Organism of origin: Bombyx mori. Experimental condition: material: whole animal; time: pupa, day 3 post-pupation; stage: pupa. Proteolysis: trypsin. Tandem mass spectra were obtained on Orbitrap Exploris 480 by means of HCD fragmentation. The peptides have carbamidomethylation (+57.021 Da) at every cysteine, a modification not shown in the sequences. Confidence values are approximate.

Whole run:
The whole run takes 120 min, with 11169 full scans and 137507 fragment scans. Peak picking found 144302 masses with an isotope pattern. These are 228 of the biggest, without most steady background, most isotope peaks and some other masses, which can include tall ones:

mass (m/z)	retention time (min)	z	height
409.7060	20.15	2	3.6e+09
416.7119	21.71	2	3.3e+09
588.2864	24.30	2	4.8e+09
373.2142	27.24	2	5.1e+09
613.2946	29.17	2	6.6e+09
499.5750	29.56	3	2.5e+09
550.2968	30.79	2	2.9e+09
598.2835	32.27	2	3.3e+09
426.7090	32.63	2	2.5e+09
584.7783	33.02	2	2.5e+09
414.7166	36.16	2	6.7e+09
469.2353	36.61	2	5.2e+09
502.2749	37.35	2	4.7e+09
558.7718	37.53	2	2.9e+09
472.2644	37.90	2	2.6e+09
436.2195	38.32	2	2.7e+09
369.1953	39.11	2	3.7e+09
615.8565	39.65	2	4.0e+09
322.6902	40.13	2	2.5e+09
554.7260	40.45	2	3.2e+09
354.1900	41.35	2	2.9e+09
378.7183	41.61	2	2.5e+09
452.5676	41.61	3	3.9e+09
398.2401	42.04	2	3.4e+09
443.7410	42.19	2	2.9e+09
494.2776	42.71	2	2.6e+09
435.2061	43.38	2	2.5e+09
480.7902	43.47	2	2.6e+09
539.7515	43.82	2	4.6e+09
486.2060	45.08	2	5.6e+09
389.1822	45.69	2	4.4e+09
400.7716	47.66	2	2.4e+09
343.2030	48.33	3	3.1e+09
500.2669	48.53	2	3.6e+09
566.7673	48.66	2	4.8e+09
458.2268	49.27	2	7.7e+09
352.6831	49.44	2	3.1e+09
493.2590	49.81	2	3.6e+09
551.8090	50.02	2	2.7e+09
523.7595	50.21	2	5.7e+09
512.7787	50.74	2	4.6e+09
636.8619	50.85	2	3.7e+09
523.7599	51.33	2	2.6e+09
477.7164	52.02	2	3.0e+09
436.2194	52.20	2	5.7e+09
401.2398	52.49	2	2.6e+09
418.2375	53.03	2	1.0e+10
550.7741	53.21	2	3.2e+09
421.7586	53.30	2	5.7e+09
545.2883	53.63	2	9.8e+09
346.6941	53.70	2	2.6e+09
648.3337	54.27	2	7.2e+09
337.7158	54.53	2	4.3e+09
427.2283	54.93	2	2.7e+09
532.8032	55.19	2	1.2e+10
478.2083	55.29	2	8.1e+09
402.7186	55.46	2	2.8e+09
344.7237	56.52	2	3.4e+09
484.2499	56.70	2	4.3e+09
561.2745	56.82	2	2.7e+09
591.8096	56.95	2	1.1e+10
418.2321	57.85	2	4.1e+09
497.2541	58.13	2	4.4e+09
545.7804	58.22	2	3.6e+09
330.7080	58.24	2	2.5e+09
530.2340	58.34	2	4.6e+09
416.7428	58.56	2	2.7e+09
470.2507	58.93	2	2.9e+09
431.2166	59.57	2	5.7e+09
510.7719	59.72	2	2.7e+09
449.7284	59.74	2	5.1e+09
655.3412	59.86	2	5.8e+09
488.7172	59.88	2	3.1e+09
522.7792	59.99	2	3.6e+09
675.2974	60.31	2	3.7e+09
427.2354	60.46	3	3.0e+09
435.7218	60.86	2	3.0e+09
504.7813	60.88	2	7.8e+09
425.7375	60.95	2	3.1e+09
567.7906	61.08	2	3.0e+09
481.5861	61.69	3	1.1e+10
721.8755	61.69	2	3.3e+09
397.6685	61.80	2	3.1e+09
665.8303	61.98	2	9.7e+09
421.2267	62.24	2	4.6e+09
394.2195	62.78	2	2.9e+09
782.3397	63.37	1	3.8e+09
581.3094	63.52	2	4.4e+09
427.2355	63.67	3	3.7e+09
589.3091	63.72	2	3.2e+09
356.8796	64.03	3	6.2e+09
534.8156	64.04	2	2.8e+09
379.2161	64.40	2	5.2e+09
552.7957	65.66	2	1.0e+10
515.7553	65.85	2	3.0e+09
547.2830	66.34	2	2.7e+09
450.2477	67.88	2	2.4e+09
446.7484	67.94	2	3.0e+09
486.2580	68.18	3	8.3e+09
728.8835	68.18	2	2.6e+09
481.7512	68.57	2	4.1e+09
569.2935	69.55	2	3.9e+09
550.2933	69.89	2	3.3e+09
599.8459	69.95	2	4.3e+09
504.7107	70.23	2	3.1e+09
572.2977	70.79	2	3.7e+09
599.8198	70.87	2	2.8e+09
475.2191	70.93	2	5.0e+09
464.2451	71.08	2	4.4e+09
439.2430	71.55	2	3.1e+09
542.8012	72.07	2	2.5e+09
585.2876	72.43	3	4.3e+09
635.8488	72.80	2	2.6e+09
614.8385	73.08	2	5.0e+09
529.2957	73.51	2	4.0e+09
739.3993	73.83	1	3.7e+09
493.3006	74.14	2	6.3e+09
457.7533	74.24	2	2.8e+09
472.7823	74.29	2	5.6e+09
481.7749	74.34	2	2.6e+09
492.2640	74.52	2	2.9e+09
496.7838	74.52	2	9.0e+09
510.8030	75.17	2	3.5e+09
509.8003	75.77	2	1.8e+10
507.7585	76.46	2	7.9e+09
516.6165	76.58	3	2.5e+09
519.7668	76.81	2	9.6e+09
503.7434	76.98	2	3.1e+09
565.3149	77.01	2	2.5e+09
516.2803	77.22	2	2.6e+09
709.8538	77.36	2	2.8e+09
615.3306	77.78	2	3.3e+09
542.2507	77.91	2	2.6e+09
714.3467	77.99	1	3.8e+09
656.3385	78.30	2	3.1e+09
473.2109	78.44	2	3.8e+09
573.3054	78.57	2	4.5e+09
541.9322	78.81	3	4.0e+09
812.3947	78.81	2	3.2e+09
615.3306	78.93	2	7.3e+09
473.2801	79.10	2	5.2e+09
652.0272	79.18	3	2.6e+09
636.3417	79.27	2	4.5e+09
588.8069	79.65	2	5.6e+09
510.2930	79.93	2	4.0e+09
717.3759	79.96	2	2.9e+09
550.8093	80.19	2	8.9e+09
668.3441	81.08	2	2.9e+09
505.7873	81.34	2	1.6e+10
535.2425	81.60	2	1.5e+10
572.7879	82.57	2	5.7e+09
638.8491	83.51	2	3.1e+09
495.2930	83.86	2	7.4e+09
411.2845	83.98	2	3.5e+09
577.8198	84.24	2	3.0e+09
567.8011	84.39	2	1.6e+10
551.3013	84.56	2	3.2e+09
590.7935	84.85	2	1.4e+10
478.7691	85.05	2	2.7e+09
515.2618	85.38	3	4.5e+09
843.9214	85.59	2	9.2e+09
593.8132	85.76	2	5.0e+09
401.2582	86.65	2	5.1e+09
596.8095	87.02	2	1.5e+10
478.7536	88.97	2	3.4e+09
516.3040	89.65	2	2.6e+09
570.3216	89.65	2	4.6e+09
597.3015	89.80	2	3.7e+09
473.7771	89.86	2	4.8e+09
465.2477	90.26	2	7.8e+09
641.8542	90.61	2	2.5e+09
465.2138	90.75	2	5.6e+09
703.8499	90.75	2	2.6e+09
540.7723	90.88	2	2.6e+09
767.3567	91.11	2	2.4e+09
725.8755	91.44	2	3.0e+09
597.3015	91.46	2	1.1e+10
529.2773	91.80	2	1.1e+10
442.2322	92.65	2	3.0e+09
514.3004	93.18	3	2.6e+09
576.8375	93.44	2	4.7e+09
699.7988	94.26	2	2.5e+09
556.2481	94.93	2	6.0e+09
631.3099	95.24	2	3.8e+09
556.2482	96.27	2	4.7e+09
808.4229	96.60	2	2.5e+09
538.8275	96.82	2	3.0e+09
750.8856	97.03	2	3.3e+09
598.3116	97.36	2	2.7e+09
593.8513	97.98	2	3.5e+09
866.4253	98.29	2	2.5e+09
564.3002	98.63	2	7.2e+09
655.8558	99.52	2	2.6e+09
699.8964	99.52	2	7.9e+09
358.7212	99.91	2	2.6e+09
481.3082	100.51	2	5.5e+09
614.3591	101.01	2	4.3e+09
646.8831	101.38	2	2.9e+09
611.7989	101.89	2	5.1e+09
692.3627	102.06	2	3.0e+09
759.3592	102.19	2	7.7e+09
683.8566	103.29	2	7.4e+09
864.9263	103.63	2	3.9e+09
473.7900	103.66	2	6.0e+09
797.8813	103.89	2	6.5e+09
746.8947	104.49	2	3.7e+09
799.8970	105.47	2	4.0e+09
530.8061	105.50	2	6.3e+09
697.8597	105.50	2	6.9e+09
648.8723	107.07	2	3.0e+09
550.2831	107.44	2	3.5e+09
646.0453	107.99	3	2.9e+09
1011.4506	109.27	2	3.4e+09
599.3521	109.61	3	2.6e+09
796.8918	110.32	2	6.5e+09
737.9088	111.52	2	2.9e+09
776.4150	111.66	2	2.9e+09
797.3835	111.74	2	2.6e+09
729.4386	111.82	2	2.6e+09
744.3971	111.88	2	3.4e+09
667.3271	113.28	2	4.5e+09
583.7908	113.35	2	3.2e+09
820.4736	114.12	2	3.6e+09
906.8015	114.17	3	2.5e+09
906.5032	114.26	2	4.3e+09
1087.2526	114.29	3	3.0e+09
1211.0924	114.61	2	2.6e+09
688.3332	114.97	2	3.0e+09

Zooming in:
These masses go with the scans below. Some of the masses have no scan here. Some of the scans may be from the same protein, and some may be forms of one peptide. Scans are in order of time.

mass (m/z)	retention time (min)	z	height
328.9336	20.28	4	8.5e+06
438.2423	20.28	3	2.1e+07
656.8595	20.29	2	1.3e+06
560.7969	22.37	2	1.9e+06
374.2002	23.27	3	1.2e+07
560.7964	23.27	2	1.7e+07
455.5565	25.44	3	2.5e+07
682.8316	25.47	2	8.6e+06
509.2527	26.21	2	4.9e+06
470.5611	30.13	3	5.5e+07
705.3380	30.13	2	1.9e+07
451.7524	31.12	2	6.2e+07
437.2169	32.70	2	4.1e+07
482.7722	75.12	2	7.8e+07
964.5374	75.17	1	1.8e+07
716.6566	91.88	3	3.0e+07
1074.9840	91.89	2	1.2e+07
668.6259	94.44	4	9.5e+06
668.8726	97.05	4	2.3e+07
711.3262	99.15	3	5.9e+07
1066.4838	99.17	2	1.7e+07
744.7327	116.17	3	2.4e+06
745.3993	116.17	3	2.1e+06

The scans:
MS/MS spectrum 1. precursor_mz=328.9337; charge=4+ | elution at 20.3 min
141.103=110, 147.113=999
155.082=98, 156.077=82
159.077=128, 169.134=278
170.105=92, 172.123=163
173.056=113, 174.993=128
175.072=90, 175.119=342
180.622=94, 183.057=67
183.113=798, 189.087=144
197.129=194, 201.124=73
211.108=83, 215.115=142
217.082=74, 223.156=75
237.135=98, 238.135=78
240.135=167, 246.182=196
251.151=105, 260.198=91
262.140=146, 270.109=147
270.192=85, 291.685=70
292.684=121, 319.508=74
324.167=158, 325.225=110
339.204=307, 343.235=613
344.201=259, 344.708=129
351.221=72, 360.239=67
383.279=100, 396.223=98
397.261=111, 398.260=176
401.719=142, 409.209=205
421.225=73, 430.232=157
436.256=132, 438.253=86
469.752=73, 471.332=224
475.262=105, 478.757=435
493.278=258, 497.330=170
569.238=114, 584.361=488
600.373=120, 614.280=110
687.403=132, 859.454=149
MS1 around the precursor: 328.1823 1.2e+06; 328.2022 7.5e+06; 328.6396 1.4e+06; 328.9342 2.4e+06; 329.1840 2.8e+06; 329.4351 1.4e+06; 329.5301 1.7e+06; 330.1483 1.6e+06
Candidate: EVKPGDSEKPVK (confidence 99%)
Fragment matches:
147.113 y1
246.182 y2
343.235 y3
172.123 y3(2+)
471.332 y4
600.373 y5
687.403 y6
401.719 y7(2+)
859.454 y8
430.232 y8(2+)
478.757 y9(2+)
319.508 y9(3+)
324.167 b9(3+)
325.225 y3-H2O
291.685 y5-H2O(2+)
421.225 y8-H2O(2+)
469.752 y9-H2O(2+)
211.108 b2-H2O
339.204 b3-H2O
170.105 b3-H2O(2+)
436.256 b4-H2O
493.278 b5-H2O
201.124 a2
155.082 internal PG
169.134 internal PV-CO
173.056 internal GD
189.087 internal SE-CO
197.129 internal PV
217.082 internal SE
270.109 internal PGD
614.280 internal PGDSEK

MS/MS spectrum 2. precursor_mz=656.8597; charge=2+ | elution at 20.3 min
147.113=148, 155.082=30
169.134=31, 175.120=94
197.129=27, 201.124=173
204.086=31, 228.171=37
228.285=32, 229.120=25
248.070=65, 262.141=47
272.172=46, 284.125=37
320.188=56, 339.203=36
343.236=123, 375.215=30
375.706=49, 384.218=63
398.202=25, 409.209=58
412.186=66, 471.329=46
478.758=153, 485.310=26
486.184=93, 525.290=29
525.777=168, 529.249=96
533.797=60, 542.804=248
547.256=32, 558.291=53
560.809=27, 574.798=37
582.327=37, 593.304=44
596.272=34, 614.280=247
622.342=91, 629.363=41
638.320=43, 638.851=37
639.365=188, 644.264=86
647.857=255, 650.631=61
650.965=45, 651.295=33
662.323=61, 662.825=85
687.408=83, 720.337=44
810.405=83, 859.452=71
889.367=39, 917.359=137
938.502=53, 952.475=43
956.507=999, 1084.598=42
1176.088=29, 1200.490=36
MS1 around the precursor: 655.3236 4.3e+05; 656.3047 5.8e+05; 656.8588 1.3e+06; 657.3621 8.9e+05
The same neutral mass as scan 1, in a different charge state and at about the same time. Recurring here: that scan's y1, y3, y4, y6, y8 and y9(2+).
Candidate: EVKPGDSEKPVK (confidence 99%)
Fragment matches:
147.113 y1
343.236 y3
471.329 y4
687.408 y6
859.452 y8
956.507 y9
478.758 y9(2+)
1084.598 y10
542.804 y10(2+)
229.120 b2
228.171 y2-H2O
938.502 y9-H2O
533.797 y10-H2O(2+)
339.203 b3-H2O
952.475 b9-H2O
574.798 b11-H2O(2+)
201.124 a2
647.857 p-H2O(2+)
155.082 internal PG
169.134 internal PV-CO
197.129 internal PV
398.202 internal KPGD
486.184 internal PGDSE
614.280 internal PGDSEK

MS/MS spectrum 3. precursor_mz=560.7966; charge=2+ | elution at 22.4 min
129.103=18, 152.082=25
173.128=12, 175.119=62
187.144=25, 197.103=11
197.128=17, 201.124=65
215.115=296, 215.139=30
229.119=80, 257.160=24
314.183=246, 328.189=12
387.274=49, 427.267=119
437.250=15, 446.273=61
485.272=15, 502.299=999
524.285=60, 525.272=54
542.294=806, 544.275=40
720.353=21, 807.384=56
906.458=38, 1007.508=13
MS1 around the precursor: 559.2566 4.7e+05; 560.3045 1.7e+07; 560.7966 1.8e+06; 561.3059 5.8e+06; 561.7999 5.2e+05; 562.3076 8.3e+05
Candidate: LTVSGEGDSKK (confidence 90%)
Fragment matches:
720.353 y7
807.384 y8
906.458 y9
1007.508 y10
215.139 b2
129.103 y1-H2O
197.128 b2-H2O
187.144 a2

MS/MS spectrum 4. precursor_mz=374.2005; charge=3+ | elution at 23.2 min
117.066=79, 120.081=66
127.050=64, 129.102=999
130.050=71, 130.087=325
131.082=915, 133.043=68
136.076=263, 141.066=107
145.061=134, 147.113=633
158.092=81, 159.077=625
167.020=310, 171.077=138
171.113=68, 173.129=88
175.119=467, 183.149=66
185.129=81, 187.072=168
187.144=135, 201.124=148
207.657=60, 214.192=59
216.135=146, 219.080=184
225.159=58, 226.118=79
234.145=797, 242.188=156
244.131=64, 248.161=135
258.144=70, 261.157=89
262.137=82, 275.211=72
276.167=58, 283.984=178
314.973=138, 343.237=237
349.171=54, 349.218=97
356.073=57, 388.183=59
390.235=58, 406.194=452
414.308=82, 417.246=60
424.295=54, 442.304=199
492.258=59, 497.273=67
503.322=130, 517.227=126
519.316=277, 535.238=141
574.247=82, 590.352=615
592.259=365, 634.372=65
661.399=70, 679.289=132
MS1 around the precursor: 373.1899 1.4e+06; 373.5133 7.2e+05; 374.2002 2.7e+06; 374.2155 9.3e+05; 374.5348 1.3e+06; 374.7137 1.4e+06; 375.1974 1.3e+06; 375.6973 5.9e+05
Candidate: KLTVSGEGDSK (confidence 99%)
Fragment matches:
147.113 y1
234.145 y2
349.171 y3
406.194 y4
535.238 y5
592.259 y6
679.289 y7
242.188 b2
343.237 b3
442.304 b4
129.102 y1-H2O
130.087 y1-NH3
216.135 y2-H2O
388.183 y4-H2O
517.227 y5-H2O
574.247 y6-H2O
225.159 b2-NH3
424.295 b4-H2O
214.192 a2
414.308 a4
226.118 internal VSG-H2O
244.131 internal VSG

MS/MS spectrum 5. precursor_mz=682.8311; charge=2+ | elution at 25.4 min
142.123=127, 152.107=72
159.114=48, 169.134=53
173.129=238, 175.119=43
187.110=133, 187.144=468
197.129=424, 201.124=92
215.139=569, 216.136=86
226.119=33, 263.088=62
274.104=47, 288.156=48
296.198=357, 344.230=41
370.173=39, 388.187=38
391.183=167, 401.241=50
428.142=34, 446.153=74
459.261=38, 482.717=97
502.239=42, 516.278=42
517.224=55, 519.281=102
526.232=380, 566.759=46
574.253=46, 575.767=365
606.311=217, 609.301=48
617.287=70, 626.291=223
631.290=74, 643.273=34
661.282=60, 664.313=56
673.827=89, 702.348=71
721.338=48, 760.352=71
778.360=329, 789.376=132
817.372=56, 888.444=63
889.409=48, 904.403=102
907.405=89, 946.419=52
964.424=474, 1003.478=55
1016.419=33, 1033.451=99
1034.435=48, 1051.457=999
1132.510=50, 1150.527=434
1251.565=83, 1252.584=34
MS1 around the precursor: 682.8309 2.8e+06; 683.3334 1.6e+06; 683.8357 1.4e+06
Against scan 3, this peptide measures about 244.07 Da heavier. Recurring here: scan 3's b2. Shifted by that mass: scan 3's y7 to 964.424 (y9 here), y8 to 1051.457 (y10 here), y9 to 1150.527 (y11 here), y10 to 1251.565 (y12 here).
Candidate: LTVSGEGDSKKDE (confidence 99%)
Fragment matches:
263.088 y2
391.183 y3
519.281 y4
606.311 y5
721.338 y6
778.360 y7
907.405 y8
964.424 y9
482.717 y9(2+)
1051.457 y10
526.232 y10(2+)
1150.527 y11
575.767 y11(2+)
1251.565 y12
626.291 y12(2+)
215.139 b2
401.241 b4
609.301 b12(2+)
760.352 y7-H2O
946.419 y9-H2O
1033.451 y10-H2O
1034.435 y10-NH3
517.224 y10-H2O(2+)
1132.510 y11-H2O
566.759 y11-H2O(2+)
617.287 y12-H2O(2+)
197.129 b2-H2O
296.198 b3-H2O
187.144 a2
673.827 p-H2O(2+)
159.114 internal VS-CO
173.129 internal TV-CO
187.110 internal VS
201.124 internal TV
216.136 internal SK
274.104 internal SGE
288.156 internal TVS
344.230 internal SKK
388.187 internal GDSK
459.261 internal DSKK

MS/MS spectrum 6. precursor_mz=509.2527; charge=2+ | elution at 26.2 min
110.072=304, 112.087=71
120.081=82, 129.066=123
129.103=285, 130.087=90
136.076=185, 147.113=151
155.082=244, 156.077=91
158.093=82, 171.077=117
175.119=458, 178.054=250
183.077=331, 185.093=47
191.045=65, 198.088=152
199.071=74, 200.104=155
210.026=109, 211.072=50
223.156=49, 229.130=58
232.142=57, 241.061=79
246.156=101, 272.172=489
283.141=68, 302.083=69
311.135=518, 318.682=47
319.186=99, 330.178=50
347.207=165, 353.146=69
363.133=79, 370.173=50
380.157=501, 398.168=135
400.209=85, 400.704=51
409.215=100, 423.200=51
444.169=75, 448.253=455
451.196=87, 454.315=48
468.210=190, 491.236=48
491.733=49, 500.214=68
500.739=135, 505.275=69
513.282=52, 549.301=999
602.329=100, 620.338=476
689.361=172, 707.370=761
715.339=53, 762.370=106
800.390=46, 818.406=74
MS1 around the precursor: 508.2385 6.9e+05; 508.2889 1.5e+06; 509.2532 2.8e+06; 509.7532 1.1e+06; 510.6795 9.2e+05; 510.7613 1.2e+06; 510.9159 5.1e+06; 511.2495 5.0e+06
Candidate: [Gln->pyro-Glu]-QAQSATTTAR (confidence 99%)
Fragment matches:
175.119 y1
246.156 y2
347.207 y3
448.253 y4
549.301 y5
620.338 y6
707.370 y7
183.077 b2
311.135 b3
398.168 b4
158.093 y1-NH3
229.130 y2-NH3
330.178 y3-NH3
602.329 y6-H2O
689.361 y7-H2O
818.406 y8-NH3
409.215 y8-H2O(2+)
380.157 b4-H2O
451.196 b5-H2O
155.082 a2
283.141 a3
370.173 a4
500.739 p-NH3(2+)
200.104 internal AQ
112.087 imm. R-NH3

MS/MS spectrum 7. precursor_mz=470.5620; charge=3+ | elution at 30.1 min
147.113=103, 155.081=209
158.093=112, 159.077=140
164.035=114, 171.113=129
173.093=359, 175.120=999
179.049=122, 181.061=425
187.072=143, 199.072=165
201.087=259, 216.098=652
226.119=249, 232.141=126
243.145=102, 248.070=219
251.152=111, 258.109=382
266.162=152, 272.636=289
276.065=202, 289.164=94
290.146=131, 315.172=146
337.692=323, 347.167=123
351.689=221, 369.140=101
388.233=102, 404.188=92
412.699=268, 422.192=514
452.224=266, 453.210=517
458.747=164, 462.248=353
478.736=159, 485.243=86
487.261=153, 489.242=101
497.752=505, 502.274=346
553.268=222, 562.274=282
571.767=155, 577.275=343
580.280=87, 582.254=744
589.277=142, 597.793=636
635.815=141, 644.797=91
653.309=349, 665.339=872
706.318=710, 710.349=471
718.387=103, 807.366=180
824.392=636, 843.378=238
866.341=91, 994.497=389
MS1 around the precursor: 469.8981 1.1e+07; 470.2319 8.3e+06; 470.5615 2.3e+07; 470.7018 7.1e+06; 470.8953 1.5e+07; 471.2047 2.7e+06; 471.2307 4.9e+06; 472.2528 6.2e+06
Candidate: SQAEGLNKEYDR (confidence 99%)
Fragment matches:
175.120 y1
290.146 y2
453.210 y3
582.254 y4
710.349 y5
824.392 y6
412.699 y6(2+)
994.497 y8
497.752 y8(2+)
562.274 y9(2+)
597.793 y10(2+)
216.098 b2
158.093 y1-NH3
347.167 y5-NH3(2+)
807.366 y6-NH3
404.188 y6-NH3(2+)
489.242 y8-NH3(2+)
553.268 y9-H2O(2+)
589.277 y10-NH3(2+)
653.309 y11-NH3(2+)
199.072 b2-NH3
159.077 internal EG-CO
171.113 internal GL
173.093 internal AE-CO
187.072 internal EG
201.087 internal AE
243.145 internal NK
258.109 internal AEG
Looks chimeric with: HKADIHEDWTR/3 at m/z 469.90, with b2 266.162, b4 452.224, y3 462.248, y4 577.275, y5 706.318, y6 843.378

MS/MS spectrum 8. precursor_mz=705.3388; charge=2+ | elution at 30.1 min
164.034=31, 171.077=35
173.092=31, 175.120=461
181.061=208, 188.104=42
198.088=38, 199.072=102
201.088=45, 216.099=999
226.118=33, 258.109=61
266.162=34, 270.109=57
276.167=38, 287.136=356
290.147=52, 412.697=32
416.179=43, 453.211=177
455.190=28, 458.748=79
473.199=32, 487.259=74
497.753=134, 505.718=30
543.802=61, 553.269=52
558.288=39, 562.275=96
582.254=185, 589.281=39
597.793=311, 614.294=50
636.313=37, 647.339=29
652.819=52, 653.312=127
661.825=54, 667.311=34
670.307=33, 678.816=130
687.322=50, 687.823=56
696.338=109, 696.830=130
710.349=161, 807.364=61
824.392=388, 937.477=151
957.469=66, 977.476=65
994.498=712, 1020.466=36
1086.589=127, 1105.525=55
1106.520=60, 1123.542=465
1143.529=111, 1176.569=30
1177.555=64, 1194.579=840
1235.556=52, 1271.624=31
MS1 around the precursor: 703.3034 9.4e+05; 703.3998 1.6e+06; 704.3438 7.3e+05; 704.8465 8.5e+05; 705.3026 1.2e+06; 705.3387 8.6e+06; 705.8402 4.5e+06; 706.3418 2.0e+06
Same neutral mass as scan 7, at another charge and at about the same time. Shared peaks include that scan's y4, y5, y6, y6(2+), y8, y8(2+), y9(2+) and y10(2+).
Candidate: SQAEGLNKEYDR (confidence 99%)
Fragment matches:
175.120 y1
290.147 y2
453.211 y3
582.254 y4
710.349 y5
824.392 y6
412.697 y6(2+)
937.477 y7
994.498 y8
497.753 y8(2+)
1123.542 y9
562.275 y9(2+)
1194.579 y10
597.793 y10(2+)
661.825 y11(2+)
216.099 b2
287.136 b3
416.179 b4
473.199 b5
957.469 b9
1235.556 b11
807.364 y6-NH3
977.476 y8-NH3
1105.525 y9-H2O
1106.520 y9-NH3
553.269 y9-H2O(2+)
1176.569 y10-H2O
1177.555 y10-NH3
589.281 y10-NH3(2+)
652.819 y11-H2O(2+)
653.312 y11-NH3(2+)
198.088 b2-H2O
199.072 b2-NH3
270.109 b3-NH3
455.190 b5-H2O
188.104 a2
696.338 p-H2O(2+)
696.830 p-NH3(2+)
173.092 internal AE-CO
201.088 internal AE
258.109 internal AEG

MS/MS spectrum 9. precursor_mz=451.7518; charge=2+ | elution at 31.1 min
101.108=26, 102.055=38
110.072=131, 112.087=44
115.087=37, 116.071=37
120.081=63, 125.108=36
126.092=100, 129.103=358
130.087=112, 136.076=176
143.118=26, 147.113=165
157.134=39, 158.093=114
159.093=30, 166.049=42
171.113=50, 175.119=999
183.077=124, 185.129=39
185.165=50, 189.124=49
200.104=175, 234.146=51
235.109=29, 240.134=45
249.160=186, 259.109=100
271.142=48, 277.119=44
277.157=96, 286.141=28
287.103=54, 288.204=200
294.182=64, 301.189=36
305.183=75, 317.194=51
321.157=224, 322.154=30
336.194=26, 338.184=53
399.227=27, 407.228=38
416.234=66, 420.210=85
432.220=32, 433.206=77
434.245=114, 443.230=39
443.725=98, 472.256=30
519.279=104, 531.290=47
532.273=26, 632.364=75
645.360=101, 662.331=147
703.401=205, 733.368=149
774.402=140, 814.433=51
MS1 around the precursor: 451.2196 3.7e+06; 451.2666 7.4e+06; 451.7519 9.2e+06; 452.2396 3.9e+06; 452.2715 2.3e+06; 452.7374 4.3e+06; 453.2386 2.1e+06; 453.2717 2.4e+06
Candidate: KEIEDLR (confidence 75%); KELEDLR (confidence 15%); KELDEIR (confidence 5%)
Fragment matches (top candidate):
175.119 y1
288.204 y2
532.273 y4
645.360 y5
774.402 y6
158.093 y1-NH3
240.134 b2-H2O
101.108 a1
102.055 imm. E
112.087 imm. R-NH3

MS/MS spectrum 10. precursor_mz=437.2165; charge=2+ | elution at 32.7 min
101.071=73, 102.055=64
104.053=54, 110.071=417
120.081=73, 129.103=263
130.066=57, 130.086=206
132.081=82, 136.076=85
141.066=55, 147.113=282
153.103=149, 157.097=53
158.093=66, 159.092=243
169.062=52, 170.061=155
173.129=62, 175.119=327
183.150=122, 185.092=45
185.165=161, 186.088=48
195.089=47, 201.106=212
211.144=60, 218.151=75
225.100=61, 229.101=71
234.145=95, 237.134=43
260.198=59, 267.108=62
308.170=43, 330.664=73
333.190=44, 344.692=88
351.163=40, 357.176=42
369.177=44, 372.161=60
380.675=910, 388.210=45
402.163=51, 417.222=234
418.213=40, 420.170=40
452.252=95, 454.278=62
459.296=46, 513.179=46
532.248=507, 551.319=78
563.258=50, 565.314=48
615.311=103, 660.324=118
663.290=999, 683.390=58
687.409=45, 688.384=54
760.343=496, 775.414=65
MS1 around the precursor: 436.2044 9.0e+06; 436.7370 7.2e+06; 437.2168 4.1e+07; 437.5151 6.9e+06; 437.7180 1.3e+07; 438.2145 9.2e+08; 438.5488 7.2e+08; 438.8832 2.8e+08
Candidate: LPMDNQR (confidence 98%)
Fragment matches:
175.119 y1
417.222 y3
532.248 y4
663.290 y5
760.343 y6
380.675 y6(2+)
211.144 b2
158.093 y1-NH3
372.161 y6-NH3(2+)
183.150 a2
201.106 internal PM-CO
229.101 internal PM
101.071 imm. Q
104.053 imm. M

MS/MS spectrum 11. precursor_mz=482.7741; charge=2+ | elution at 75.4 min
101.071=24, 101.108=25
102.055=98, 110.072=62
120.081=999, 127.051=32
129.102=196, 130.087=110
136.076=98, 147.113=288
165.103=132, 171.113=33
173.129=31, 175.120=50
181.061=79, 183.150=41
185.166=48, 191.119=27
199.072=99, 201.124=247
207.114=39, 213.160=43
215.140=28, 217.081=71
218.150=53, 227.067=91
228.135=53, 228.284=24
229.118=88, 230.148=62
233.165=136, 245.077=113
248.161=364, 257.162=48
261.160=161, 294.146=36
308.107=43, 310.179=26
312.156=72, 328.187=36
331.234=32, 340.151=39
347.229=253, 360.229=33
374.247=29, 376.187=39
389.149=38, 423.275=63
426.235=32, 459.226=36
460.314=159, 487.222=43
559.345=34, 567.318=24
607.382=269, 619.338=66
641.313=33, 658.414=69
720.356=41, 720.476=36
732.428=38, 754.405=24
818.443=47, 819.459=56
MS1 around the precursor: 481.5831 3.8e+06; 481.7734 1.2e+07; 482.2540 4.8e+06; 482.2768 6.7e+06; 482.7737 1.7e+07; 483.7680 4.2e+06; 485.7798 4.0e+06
Candidate: EDIFIVTK (confidence 99%)
Fragment matches:
147.113 y1
248.161 y2
347.229 y3
460.314 y4
607.382 y5
245.077 b2
129.102 y1-H2O
130.087 y1-NH3
230.148 y2-H2O
227.067 b2-H2O
340.151 b3-H2O
487.222 b4-H2O
102.055 a1
217.081 a2
173.129 internal VT-CO
185.166 internal IV-CO
201.124 internal VT
213.160 internal IV
229.118 internal DI
233.165 internal IF-CO
261.160 internal IF
360.229 internal FIV
374.247 internal IFI
376.187 internal DIF
101.108 imm. K
120.081 imm. F
Looks chimeric with: FCVEVLAK/2 at m/z 483.26, with y2 218.150, b2 308.107, y3 331.234, y5 559.345, y6 658.414, y7 818.443

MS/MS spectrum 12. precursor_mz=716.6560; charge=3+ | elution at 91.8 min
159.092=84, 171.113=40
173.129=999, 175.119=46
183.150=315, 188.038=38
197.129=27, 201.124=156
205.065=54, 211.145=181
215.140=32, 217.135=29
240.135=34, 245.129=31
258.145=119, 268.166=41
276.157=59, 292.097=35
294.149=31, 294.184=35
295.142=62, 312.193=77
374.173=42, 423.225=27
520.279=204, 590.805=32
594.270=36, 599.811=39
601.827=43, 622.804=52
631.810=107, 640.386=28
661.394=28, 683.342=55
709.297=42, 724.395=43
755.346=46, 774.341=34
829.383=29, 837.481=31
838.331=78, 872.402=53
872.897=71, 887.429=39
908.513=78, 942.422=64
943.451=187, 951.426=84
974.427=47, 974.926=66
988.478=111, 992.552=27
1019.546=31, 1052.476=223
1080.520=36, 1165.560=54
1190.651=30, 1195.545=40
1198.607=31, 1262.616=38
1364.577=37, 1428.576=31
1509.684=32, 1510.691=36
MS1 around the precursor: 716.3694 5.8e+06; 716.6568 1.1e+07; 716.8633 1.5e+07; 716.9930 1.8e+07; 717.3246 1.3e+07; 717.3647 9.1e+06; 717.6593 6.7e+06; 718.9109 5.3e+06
Candidate: TVGM[Oxidation]SFWQDHPYYPFEK (confidence 99%)
Fragment matches:
276.157 y2
423.225 y3
520.279 y4
683.342 y5
943.451 y7
1080.520 y8
1195.545 y9
1509.684 y11
755.346 y11(2+)
872.402 y13(2+)
974.427 y15(2+)
201.124 b2
258.145 b3
829.383 y6-NH3
942.422 y15-CH4SO(2+)
240.135 b3-H2O
173.129 a2
205.065 internal GM[Oxidation]
217.135 internal PF-CO
245.129 internal PF
292.097 internal GM[Oxidation]S
374.173 internal PFE
159.092 imm. W
872.897 y13(2+) isotope
974.926 y15(2+) isotope
1510.691 y11 isotope

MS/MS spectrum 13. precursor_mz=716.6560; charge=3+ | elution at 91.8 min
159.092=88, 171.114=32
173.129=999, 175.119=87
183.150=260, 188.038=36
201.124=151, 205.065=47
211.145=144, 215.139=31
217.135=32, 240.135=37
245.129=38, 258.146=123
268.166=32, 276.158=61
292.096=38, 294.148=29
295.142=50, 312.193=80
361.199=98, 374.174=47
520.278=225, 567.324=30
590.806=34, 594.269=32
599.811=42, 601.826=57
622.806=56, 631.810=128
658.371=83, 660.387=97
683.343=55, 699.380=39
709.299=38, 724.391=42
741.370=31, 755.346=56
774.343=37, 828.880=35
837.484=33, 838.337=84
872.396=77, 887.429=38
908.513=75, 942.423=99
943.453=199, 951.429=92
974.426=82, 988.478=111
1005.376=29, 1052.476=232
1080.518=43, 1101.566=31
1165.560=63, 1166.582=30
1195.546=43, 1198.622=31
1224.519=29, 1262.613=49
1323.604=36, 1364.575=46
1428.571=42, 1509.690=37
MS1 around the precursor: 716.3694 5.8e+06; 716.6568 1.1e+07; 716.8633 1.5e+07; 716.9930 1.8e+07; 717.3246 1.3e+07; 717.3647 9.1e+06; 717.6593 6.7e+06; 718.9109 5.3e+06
The same precursor as scan 12 and at about the same time. The peaks in common include scan 12's y5, y7, y8, y9, y11, y11(2+), y13(2+) and y15(2+).
Candidate: TVGM[Oxidation]SFWQDHPYYPFEK (confidence 99%)
Fragment matches:
276.158 y2
520.278 y4
683.343 y5
943.453 y7
1080.518 y8
1195.546 y9
1323.604 y10
1509.690 y11
755.346 y11(2+)
828.880 y12(2+)
872.396 y13(2+)
974.426 y15(2+)
201.124 b2
258.146 b3
942.423 y15-CH4SO(2+)
240.135 b3-H2O
173.129 a2
205.065 internal GM[Oxidation]
217.135 internal PF-CO
245.129 internal PF
292.096 internal GM[Oxidation]S
374.174 internal PFE
159.092 imm. W

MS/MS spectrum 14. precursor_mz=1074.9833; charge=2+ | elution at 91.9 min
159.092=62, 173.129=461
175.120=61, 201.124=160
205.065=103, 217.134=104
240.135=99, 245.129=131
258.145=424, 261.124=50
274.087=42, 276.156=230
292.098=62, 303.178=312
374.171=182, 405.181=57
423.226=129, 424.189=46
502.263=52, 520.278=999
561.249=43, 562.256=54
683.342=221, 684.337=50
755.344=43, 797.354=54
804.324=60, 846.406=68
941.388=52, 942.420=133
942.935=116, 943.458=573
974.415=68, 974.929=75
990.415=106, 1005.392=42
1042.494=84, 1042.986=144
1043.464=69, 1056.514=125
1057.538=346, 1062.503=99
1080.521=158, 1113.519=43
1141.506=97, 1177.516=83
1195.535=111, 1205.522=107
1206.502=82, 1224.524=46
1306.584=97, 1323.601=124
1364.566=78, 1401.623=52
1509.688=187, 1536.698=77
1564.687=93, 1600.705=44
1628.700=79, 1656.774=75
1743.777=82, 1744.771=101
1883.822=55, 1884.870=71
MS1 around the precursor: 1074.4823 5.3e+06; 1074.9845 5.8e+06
Candidate: TVGM[Oxidation]SFWQDHPYYPFEK selected as M+1 (confidence 99%)
Fragment matches:
276.156 y2
423.226 y3
520.278 y4
683.342 y5
846.406 y6
943.458 y7
1080.521 y8
1195.535 y9
1323.601 y10
1509.688 y11
755.344 y11(2+)
1656.774 y12
1743.777 y13
974.415 y15(2+)
201.124 b2
258.145 b3
405.181 b4
1205.522 b10
1628.700 b13
502.263 y4-H2O
1062.503 y8-H2O
1306.584 y10-NH3
942.420 y15-CH4SO(2+)
240.135 b3-H2O
1141.506 b10-CH4SO
1401.623 b12-CH4SO
1564.687 b13-CH4SO
173.129 a2
1177.516 a10
205.065 internal GM[Oxidation]
217.134 internal PF-CO
245.129 internal PF
261.124 internal PY
274.087 internal GM[Oxidation]S-H2O
292.098 internal GM[Oxidation]S
374.171 internal PFE
424.189 internal PYY
561.249 internal HPYY
797.354 internal PYYPFE
159.092 imm. W
562.256 internal HPYY isotope
1744.771 y13 isotope

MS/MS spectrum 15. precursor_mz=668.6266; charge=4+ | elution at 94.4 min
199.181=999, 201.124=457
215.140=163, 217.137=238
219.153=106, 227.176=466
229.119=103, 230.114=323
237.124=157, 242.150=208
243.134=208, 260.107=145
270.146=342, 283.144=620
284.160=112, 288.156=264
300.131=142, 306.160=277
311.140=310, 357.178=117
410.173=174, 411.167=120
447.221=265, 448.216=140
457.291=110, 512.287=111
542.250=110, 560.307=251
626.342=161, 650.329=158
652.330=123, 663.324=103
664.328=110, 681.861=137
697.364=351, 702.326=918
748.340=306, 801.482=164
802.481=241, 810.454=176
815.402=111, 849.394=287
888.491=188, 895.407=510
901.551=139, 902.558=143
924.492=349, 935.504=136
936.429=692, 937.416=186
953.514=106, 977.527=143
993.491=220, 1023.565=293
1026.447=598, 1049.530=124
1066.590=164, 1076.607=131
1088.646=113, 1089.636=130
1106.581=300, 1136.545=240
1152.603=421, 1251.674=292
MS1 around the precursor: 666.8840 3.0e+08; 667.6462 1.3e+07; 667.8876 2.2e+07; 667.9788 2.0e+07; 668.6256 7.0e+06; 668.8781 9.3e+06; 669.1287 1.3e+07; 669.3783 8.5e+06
Candidate: ILENGQIKPSVLQVEVNLHLGQDK (confidence 90%)
Fragment matches:
447.221 y4
560.307 y5
697.364 y6
810.454 y7
924.492 y8
1023.565 y9
512.287 y9(2+)
1152.603 y10
1251.674 y11
626.342 y11(2+)
888.491 y16(2+)
227.176 b2
681.861 y12-NH3(2+)
199.181 a2
284.160 internal PSV
300.131 internal NGQ
357.178 internal LEN

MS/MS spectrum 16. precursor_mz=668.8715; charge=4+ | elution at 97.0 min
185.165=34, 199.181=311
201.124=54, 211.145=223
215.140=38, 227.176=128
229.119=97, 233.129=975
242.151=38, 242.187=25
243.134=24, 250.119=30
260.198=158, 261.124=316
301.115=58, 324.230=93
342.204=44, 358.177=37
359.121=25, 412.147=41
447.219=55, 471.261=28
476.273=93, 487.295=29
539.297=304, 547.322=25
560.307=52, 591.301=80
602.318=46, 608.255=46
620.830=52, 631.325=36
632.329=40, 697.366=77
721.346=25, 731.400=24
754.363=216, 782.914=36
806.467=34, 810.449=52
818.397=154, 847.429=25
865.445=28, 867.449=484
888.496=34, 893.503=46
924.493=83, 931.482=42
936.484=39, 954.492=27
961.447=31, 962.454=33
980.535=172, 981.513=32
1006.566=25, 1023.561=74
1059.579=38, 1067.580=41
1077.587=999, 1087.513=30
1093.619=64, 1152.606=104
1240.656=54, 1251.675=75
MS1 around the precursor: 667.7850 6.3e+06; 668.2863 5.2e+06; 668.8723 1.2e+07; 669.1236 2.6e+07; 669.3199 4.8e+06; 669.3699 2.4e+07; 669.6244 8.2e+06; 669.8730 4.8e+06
Against scan 15, this peptide measures about 0.98 Da heavier. The peaks in common include scan 15's y5, y6, y7, y8, y9, y10, y11 and y16(2+).
Candidate: ILEN[Deamidated]GQIKPSVLQVEVNLHLGQDK (confidence 80%)
Fragment matches:
447.219 y4
560.307 y5
697.366 y6
233.129 y6(3+)
810.449 y7
924.493 y8
1023.561 y9
1152.606 y10
1251.675 y11
888.496 y16(2+)
227.176 b2
199.181 a2
301.115 internal N[Deamidated]GQ

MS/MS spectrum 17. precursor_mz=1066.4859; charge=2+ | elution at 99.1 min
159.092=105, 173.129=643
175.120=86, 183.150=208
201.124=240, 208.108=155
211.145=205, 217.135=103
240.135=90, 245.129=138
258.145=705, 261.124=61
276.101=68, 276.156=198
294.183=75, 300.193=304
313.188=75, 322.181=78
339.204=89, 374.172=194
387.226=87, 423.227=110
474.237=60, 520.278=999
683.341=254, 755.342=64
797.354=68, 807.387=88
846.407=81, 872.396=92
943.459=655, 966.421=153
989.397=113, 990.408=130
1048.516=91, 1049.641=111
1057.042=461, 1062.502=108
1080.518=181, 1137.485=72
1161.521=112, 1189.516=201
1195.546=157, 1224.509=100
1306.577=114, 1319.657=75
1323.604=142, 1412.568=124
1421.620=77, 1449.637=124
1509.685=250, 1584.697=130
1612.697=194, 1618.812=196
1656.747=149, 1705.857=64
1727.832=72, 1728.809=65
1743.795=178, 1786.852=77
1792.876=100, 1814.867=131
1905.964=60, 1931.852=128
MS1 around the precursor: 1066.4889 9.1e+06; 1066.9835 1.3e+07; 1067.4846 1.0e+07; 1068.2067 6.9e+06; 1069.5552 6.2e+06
Relative to scan 12, the neutral mass is about 15.99 Da lighter. The peaks in common include scan 12's y4, y5, y7, y8, y9, y11, y11(2+) and y13(2+). Shifted by that mass, divided by the ion's charge: scan 12's y15(2+) to 966.421.
Candidate: TVGMSFWQDHPYYPFEK (confidence 99%)
Fragment matches:
276.156 y2
423.227 y3
520.278 y4
683.341 y5
846.407 y6
943.459 y7
1080.518 y8
1195.546 y9
1323.604 y10
1509.685 y11
755.342 y11(2+)
1656.747 y12
1743.795 y13
872.396 y13(2+)
1931.852 y15
966.421 y15(2+)
201.124 b2
258.145 b3
1189.516 b10
1449.637 b12
1612.697 b13
1062.502 y8-H2O
1306.577 y10-NH3
240.135 b3-H2O
173.129 a2
1161.521 a10
1584.697 a13
217.135 internal PF-CO
245.129 internal PF
261.124 internal PY
276.101 internal GMS
374.172 internal PFE
797.354 internal PYYPFE
159.092 imm. W

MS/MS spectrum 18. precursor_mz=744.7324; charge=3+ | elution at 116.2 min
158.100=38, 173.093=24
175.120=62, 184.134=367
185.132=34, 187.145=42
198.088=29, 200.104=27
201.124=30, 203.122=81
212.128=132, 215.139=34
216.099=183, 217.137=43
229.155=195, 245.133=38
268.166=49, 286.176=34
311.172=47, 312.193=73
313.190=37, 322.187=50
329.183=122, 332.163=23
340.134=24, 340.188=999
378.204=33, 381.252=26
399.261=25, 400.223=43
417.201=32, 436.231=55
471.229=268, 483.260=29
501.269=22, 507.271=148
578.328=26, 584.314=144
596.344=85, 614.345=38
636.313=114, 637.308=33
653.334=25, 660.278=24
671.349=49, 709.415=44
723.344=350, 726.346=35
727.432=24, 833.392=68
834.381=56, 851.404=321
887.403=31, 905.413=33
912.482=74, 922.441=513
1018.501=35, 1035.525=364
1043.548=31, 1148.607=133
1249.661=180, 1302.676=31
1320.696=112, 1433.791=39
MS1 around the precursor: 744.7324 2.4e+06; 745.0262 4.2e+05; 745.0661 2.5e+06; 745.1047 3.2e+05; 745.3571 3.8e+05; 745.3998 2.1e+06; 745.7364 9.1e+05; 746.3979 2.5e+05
Candidate: LVQ[Ammonia-loss]M[Oxidation]ISQLATLLAQSEANFR (confidence 70%)
Fragment matches:
175.120 y1
322.187 y2
436.231 y3
507.271 y4
636.313 y5
723.344 y6
851.404 y7
922.441 y8
1035.525 y9
1148.607 y10
1249.661 y11
1320.696 y12
1433.791 y13
471.229 b4
584.314 b5
671.349 b6
912.482 b8
833.392 y7-H2O
834.381 y7-NH3
417.201 y7-H2O(2+)
905.413 y8-NH3
1018.501 y9-NH3
1302.676 y12-H2O
653.334 b6-H2O
173.093 internal AT
187.145 internal TL-CO
198.088 internal SQ-H2O
200.104 internal AQ
201.124 internal IS
215.139 internal TL
216.099 internal SQ
268.166 internal LAT-H2O
286.176 internal LAT
311.172 internal ISQ-H2O
313.190 internal QLA
329.183 internal ISQ
399.261 internal LATL
400.223 internal SQLA

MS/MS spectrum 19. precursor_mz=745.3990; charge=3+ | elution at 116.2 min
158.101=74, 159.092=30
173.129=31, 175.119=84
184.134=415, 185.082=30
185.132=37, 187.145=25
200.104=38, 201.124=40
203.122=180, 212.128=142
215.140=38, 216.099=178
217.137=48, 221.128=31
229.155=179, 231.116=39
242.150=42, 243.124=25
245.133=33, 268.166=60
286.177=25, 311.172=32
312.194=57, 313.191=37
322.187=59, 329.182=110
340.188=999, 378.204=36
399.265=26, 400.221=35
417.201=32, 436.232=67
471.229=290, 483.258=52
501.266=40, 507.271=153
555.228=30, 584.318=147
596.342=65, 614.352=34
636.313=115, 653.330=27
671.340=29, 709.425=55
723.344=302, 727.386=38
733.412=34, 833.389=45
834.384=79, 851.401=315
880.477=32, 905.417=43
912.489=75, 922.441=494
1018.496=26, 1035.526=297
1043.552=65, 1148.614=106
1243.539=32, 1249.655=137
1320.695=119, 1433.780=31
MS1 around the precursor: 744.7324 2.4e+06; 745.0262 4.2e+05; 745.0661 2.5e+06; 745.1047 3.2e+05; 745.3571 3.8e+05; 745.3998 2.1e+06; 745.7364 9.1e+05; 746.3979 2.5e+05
Candidate: LVQMISQ[Deamidated]LATLLAQSEANFR (confidence 50%); LVQ[Deamidated]MISQLATLLAQSEANFR (confidence 35%); LVQMISQLATLLAQSEANFR selected as M+1 (confidence 5%)
Either deamidation, or the instrument picked a heavier isotope.
Fragment matches (top candidate):
175.119 y1
322.187 y2
436.232 y3
507.271 y4
636.313 y5
723.344 y6
851.401 y7
922.441 y8
1035.526 y9
1148.614 y10
1249.655 y11
1320.695 y12
1433.780 y13
833.389 y7-H2O
834.384 y7-NH3
417.201 y7-H2O(2+)
905.417 y8-NH3
1018.496 y9-NH3
268.166 internal LAT-H2O
286.177 internal LAT
313.191 internal LAQ
399.265 internal LATL
400.221 internal LAQS

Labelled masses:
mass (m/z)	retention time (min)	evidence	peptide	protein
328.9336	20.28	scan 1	EVKPGDSEKPVK	NADP-dependent oxidoreductase domain-containing protein (A0A8R2M1B2)
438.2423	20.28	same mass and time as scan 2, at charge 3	EVKPGDSEKPVK	NADP-dependent oxidoreductase domain-containing protein (A0A8R2M1B2)
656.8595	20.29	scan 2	EVKPGDSEKPVK	NADP-dependent oxidoreductase domain-containing protein (A0A8R2M1B2)
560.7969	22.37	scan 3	LTVSGEGDSKK	Endoplasmic reticulum transmembrane protein (A0A8R2ANS9)
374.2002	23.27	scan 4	KLTVSGEGDSK	Endoplasmic reticulum transmembrane protein (A0A8R2ANS9)
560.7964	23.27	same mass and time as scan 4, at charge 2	KLTVSGEGDSK	Endoplasmic reticulum transmembrane protein (A0A8R2ANS9)
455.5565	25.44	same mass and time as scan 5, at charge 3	LTVSGEGDSKKDE	Endoplasmic reticulum transmembrane protein (A0A8R2ANS9)
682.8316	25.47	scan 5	LTVSGEGDSKKDE	Endoplasmic reticulum transmembrane protein (A0A8R2ANS9)
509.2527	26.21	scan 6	[Gln->pyro-Glu]-QAQSATTTAR	Endoplasmic reticulum transmembrane protein (A0A8R2ANS9)
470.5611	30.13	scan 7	SQAEGLNKEYDR	Endoplasmic reticulum transmembrane protein (A0A8R2ANS9)
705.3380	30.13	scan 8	SQAEGLNKEYDR	Endoplasmic reticulum transmembrane protein (A0A8R2ANS9)
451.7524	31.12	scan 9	KEIEDLR (I or L uncertain)	Endoplasmic reticulum transmembrane protein (A0A8R2ANS9)
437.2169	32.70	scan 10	LPMDNQR	NADP-dependent oxidoreductase domain-containing protein (A0A8R2M1B2)
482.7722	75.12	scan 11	EDIFIVTK	NADP-dependent oxidoreductase domain-containing protein (A0A8R2M1B2)
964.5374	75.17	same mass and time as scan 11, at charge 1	EDIFIVTK	NADP-dependent oxidoreductase domain-containing protein (A0A8R2M1B2)
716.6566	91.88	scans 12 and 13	TVGM[Oxidation]SFWQDHPYYPFEK	NADP-dependent oxidoreductase domain-containing protein (A0A8R2M1B2)
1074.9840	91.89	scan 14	TVGM[Oxidation]SFWQDHPYYPFEK selected as M+1	NADP-dependent oxidoreductase domain-containing protein (A0A8R2M1B2)
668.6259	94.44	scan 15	ILENGQIKPSVLQVEVNLHLGQDK	NADP-dependent oxidoreductase domain-containing protein (A0A8R2M1B2)
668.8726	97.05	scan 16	ILEN[Deamidated]GQIKPSVLQVEVNLHLGQDK (uncertain)	NADP-dependent oxidoreductase domain-containing protein (A0A8R2M1B2), if the peptide is right
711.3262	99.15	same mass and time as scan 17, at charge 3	TVGMSFWQDHPYYPFEK	NADP-dependent oxidoreductase domain-containing protein (A0A8R2M1B2)
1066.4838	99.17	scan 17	TVGMSFWQDHPYYPFEK	NADP-dependent oxidoreductase domain-containing protein (A0A8R2M1B2)
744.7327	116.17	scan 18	LVQ[Ammonia-loss]M[Oxidation]ISQLATLLAQSEANFR (uncertain)	Endoplasmic reticulum transmembrane protein (A0A8R2ANS9), if the peptide is right
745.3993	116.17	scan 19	LVQMISQ[Deamidated]LATLLAQSEANFR (uncertain)	Endoplasmic reticulum transmembrane protein (A0A8R2ANS9)

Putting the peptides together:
- Scans 1, 2, 10, 11, 12, 13, 14, 15 and 17: 5 peptides of NADP-dependent oxidoreductase domain-containing protein (A0A8R2M1B2). These scans cover residues 54-65, 99-113, 186-209 and 309-325 of its 338 residues. Scan 16 may belong here too.
- Scans 3, 4, 5, 6, 7, 8, 9 and 19: 7 peptides of Endoplasmic reticulum transmembrane protein (101735495, A0A8R2ANS9). These scans cover residues 117-146, 161-167, 189-200 and 211-224 of its 224 residues. Scan 18 may belong here too.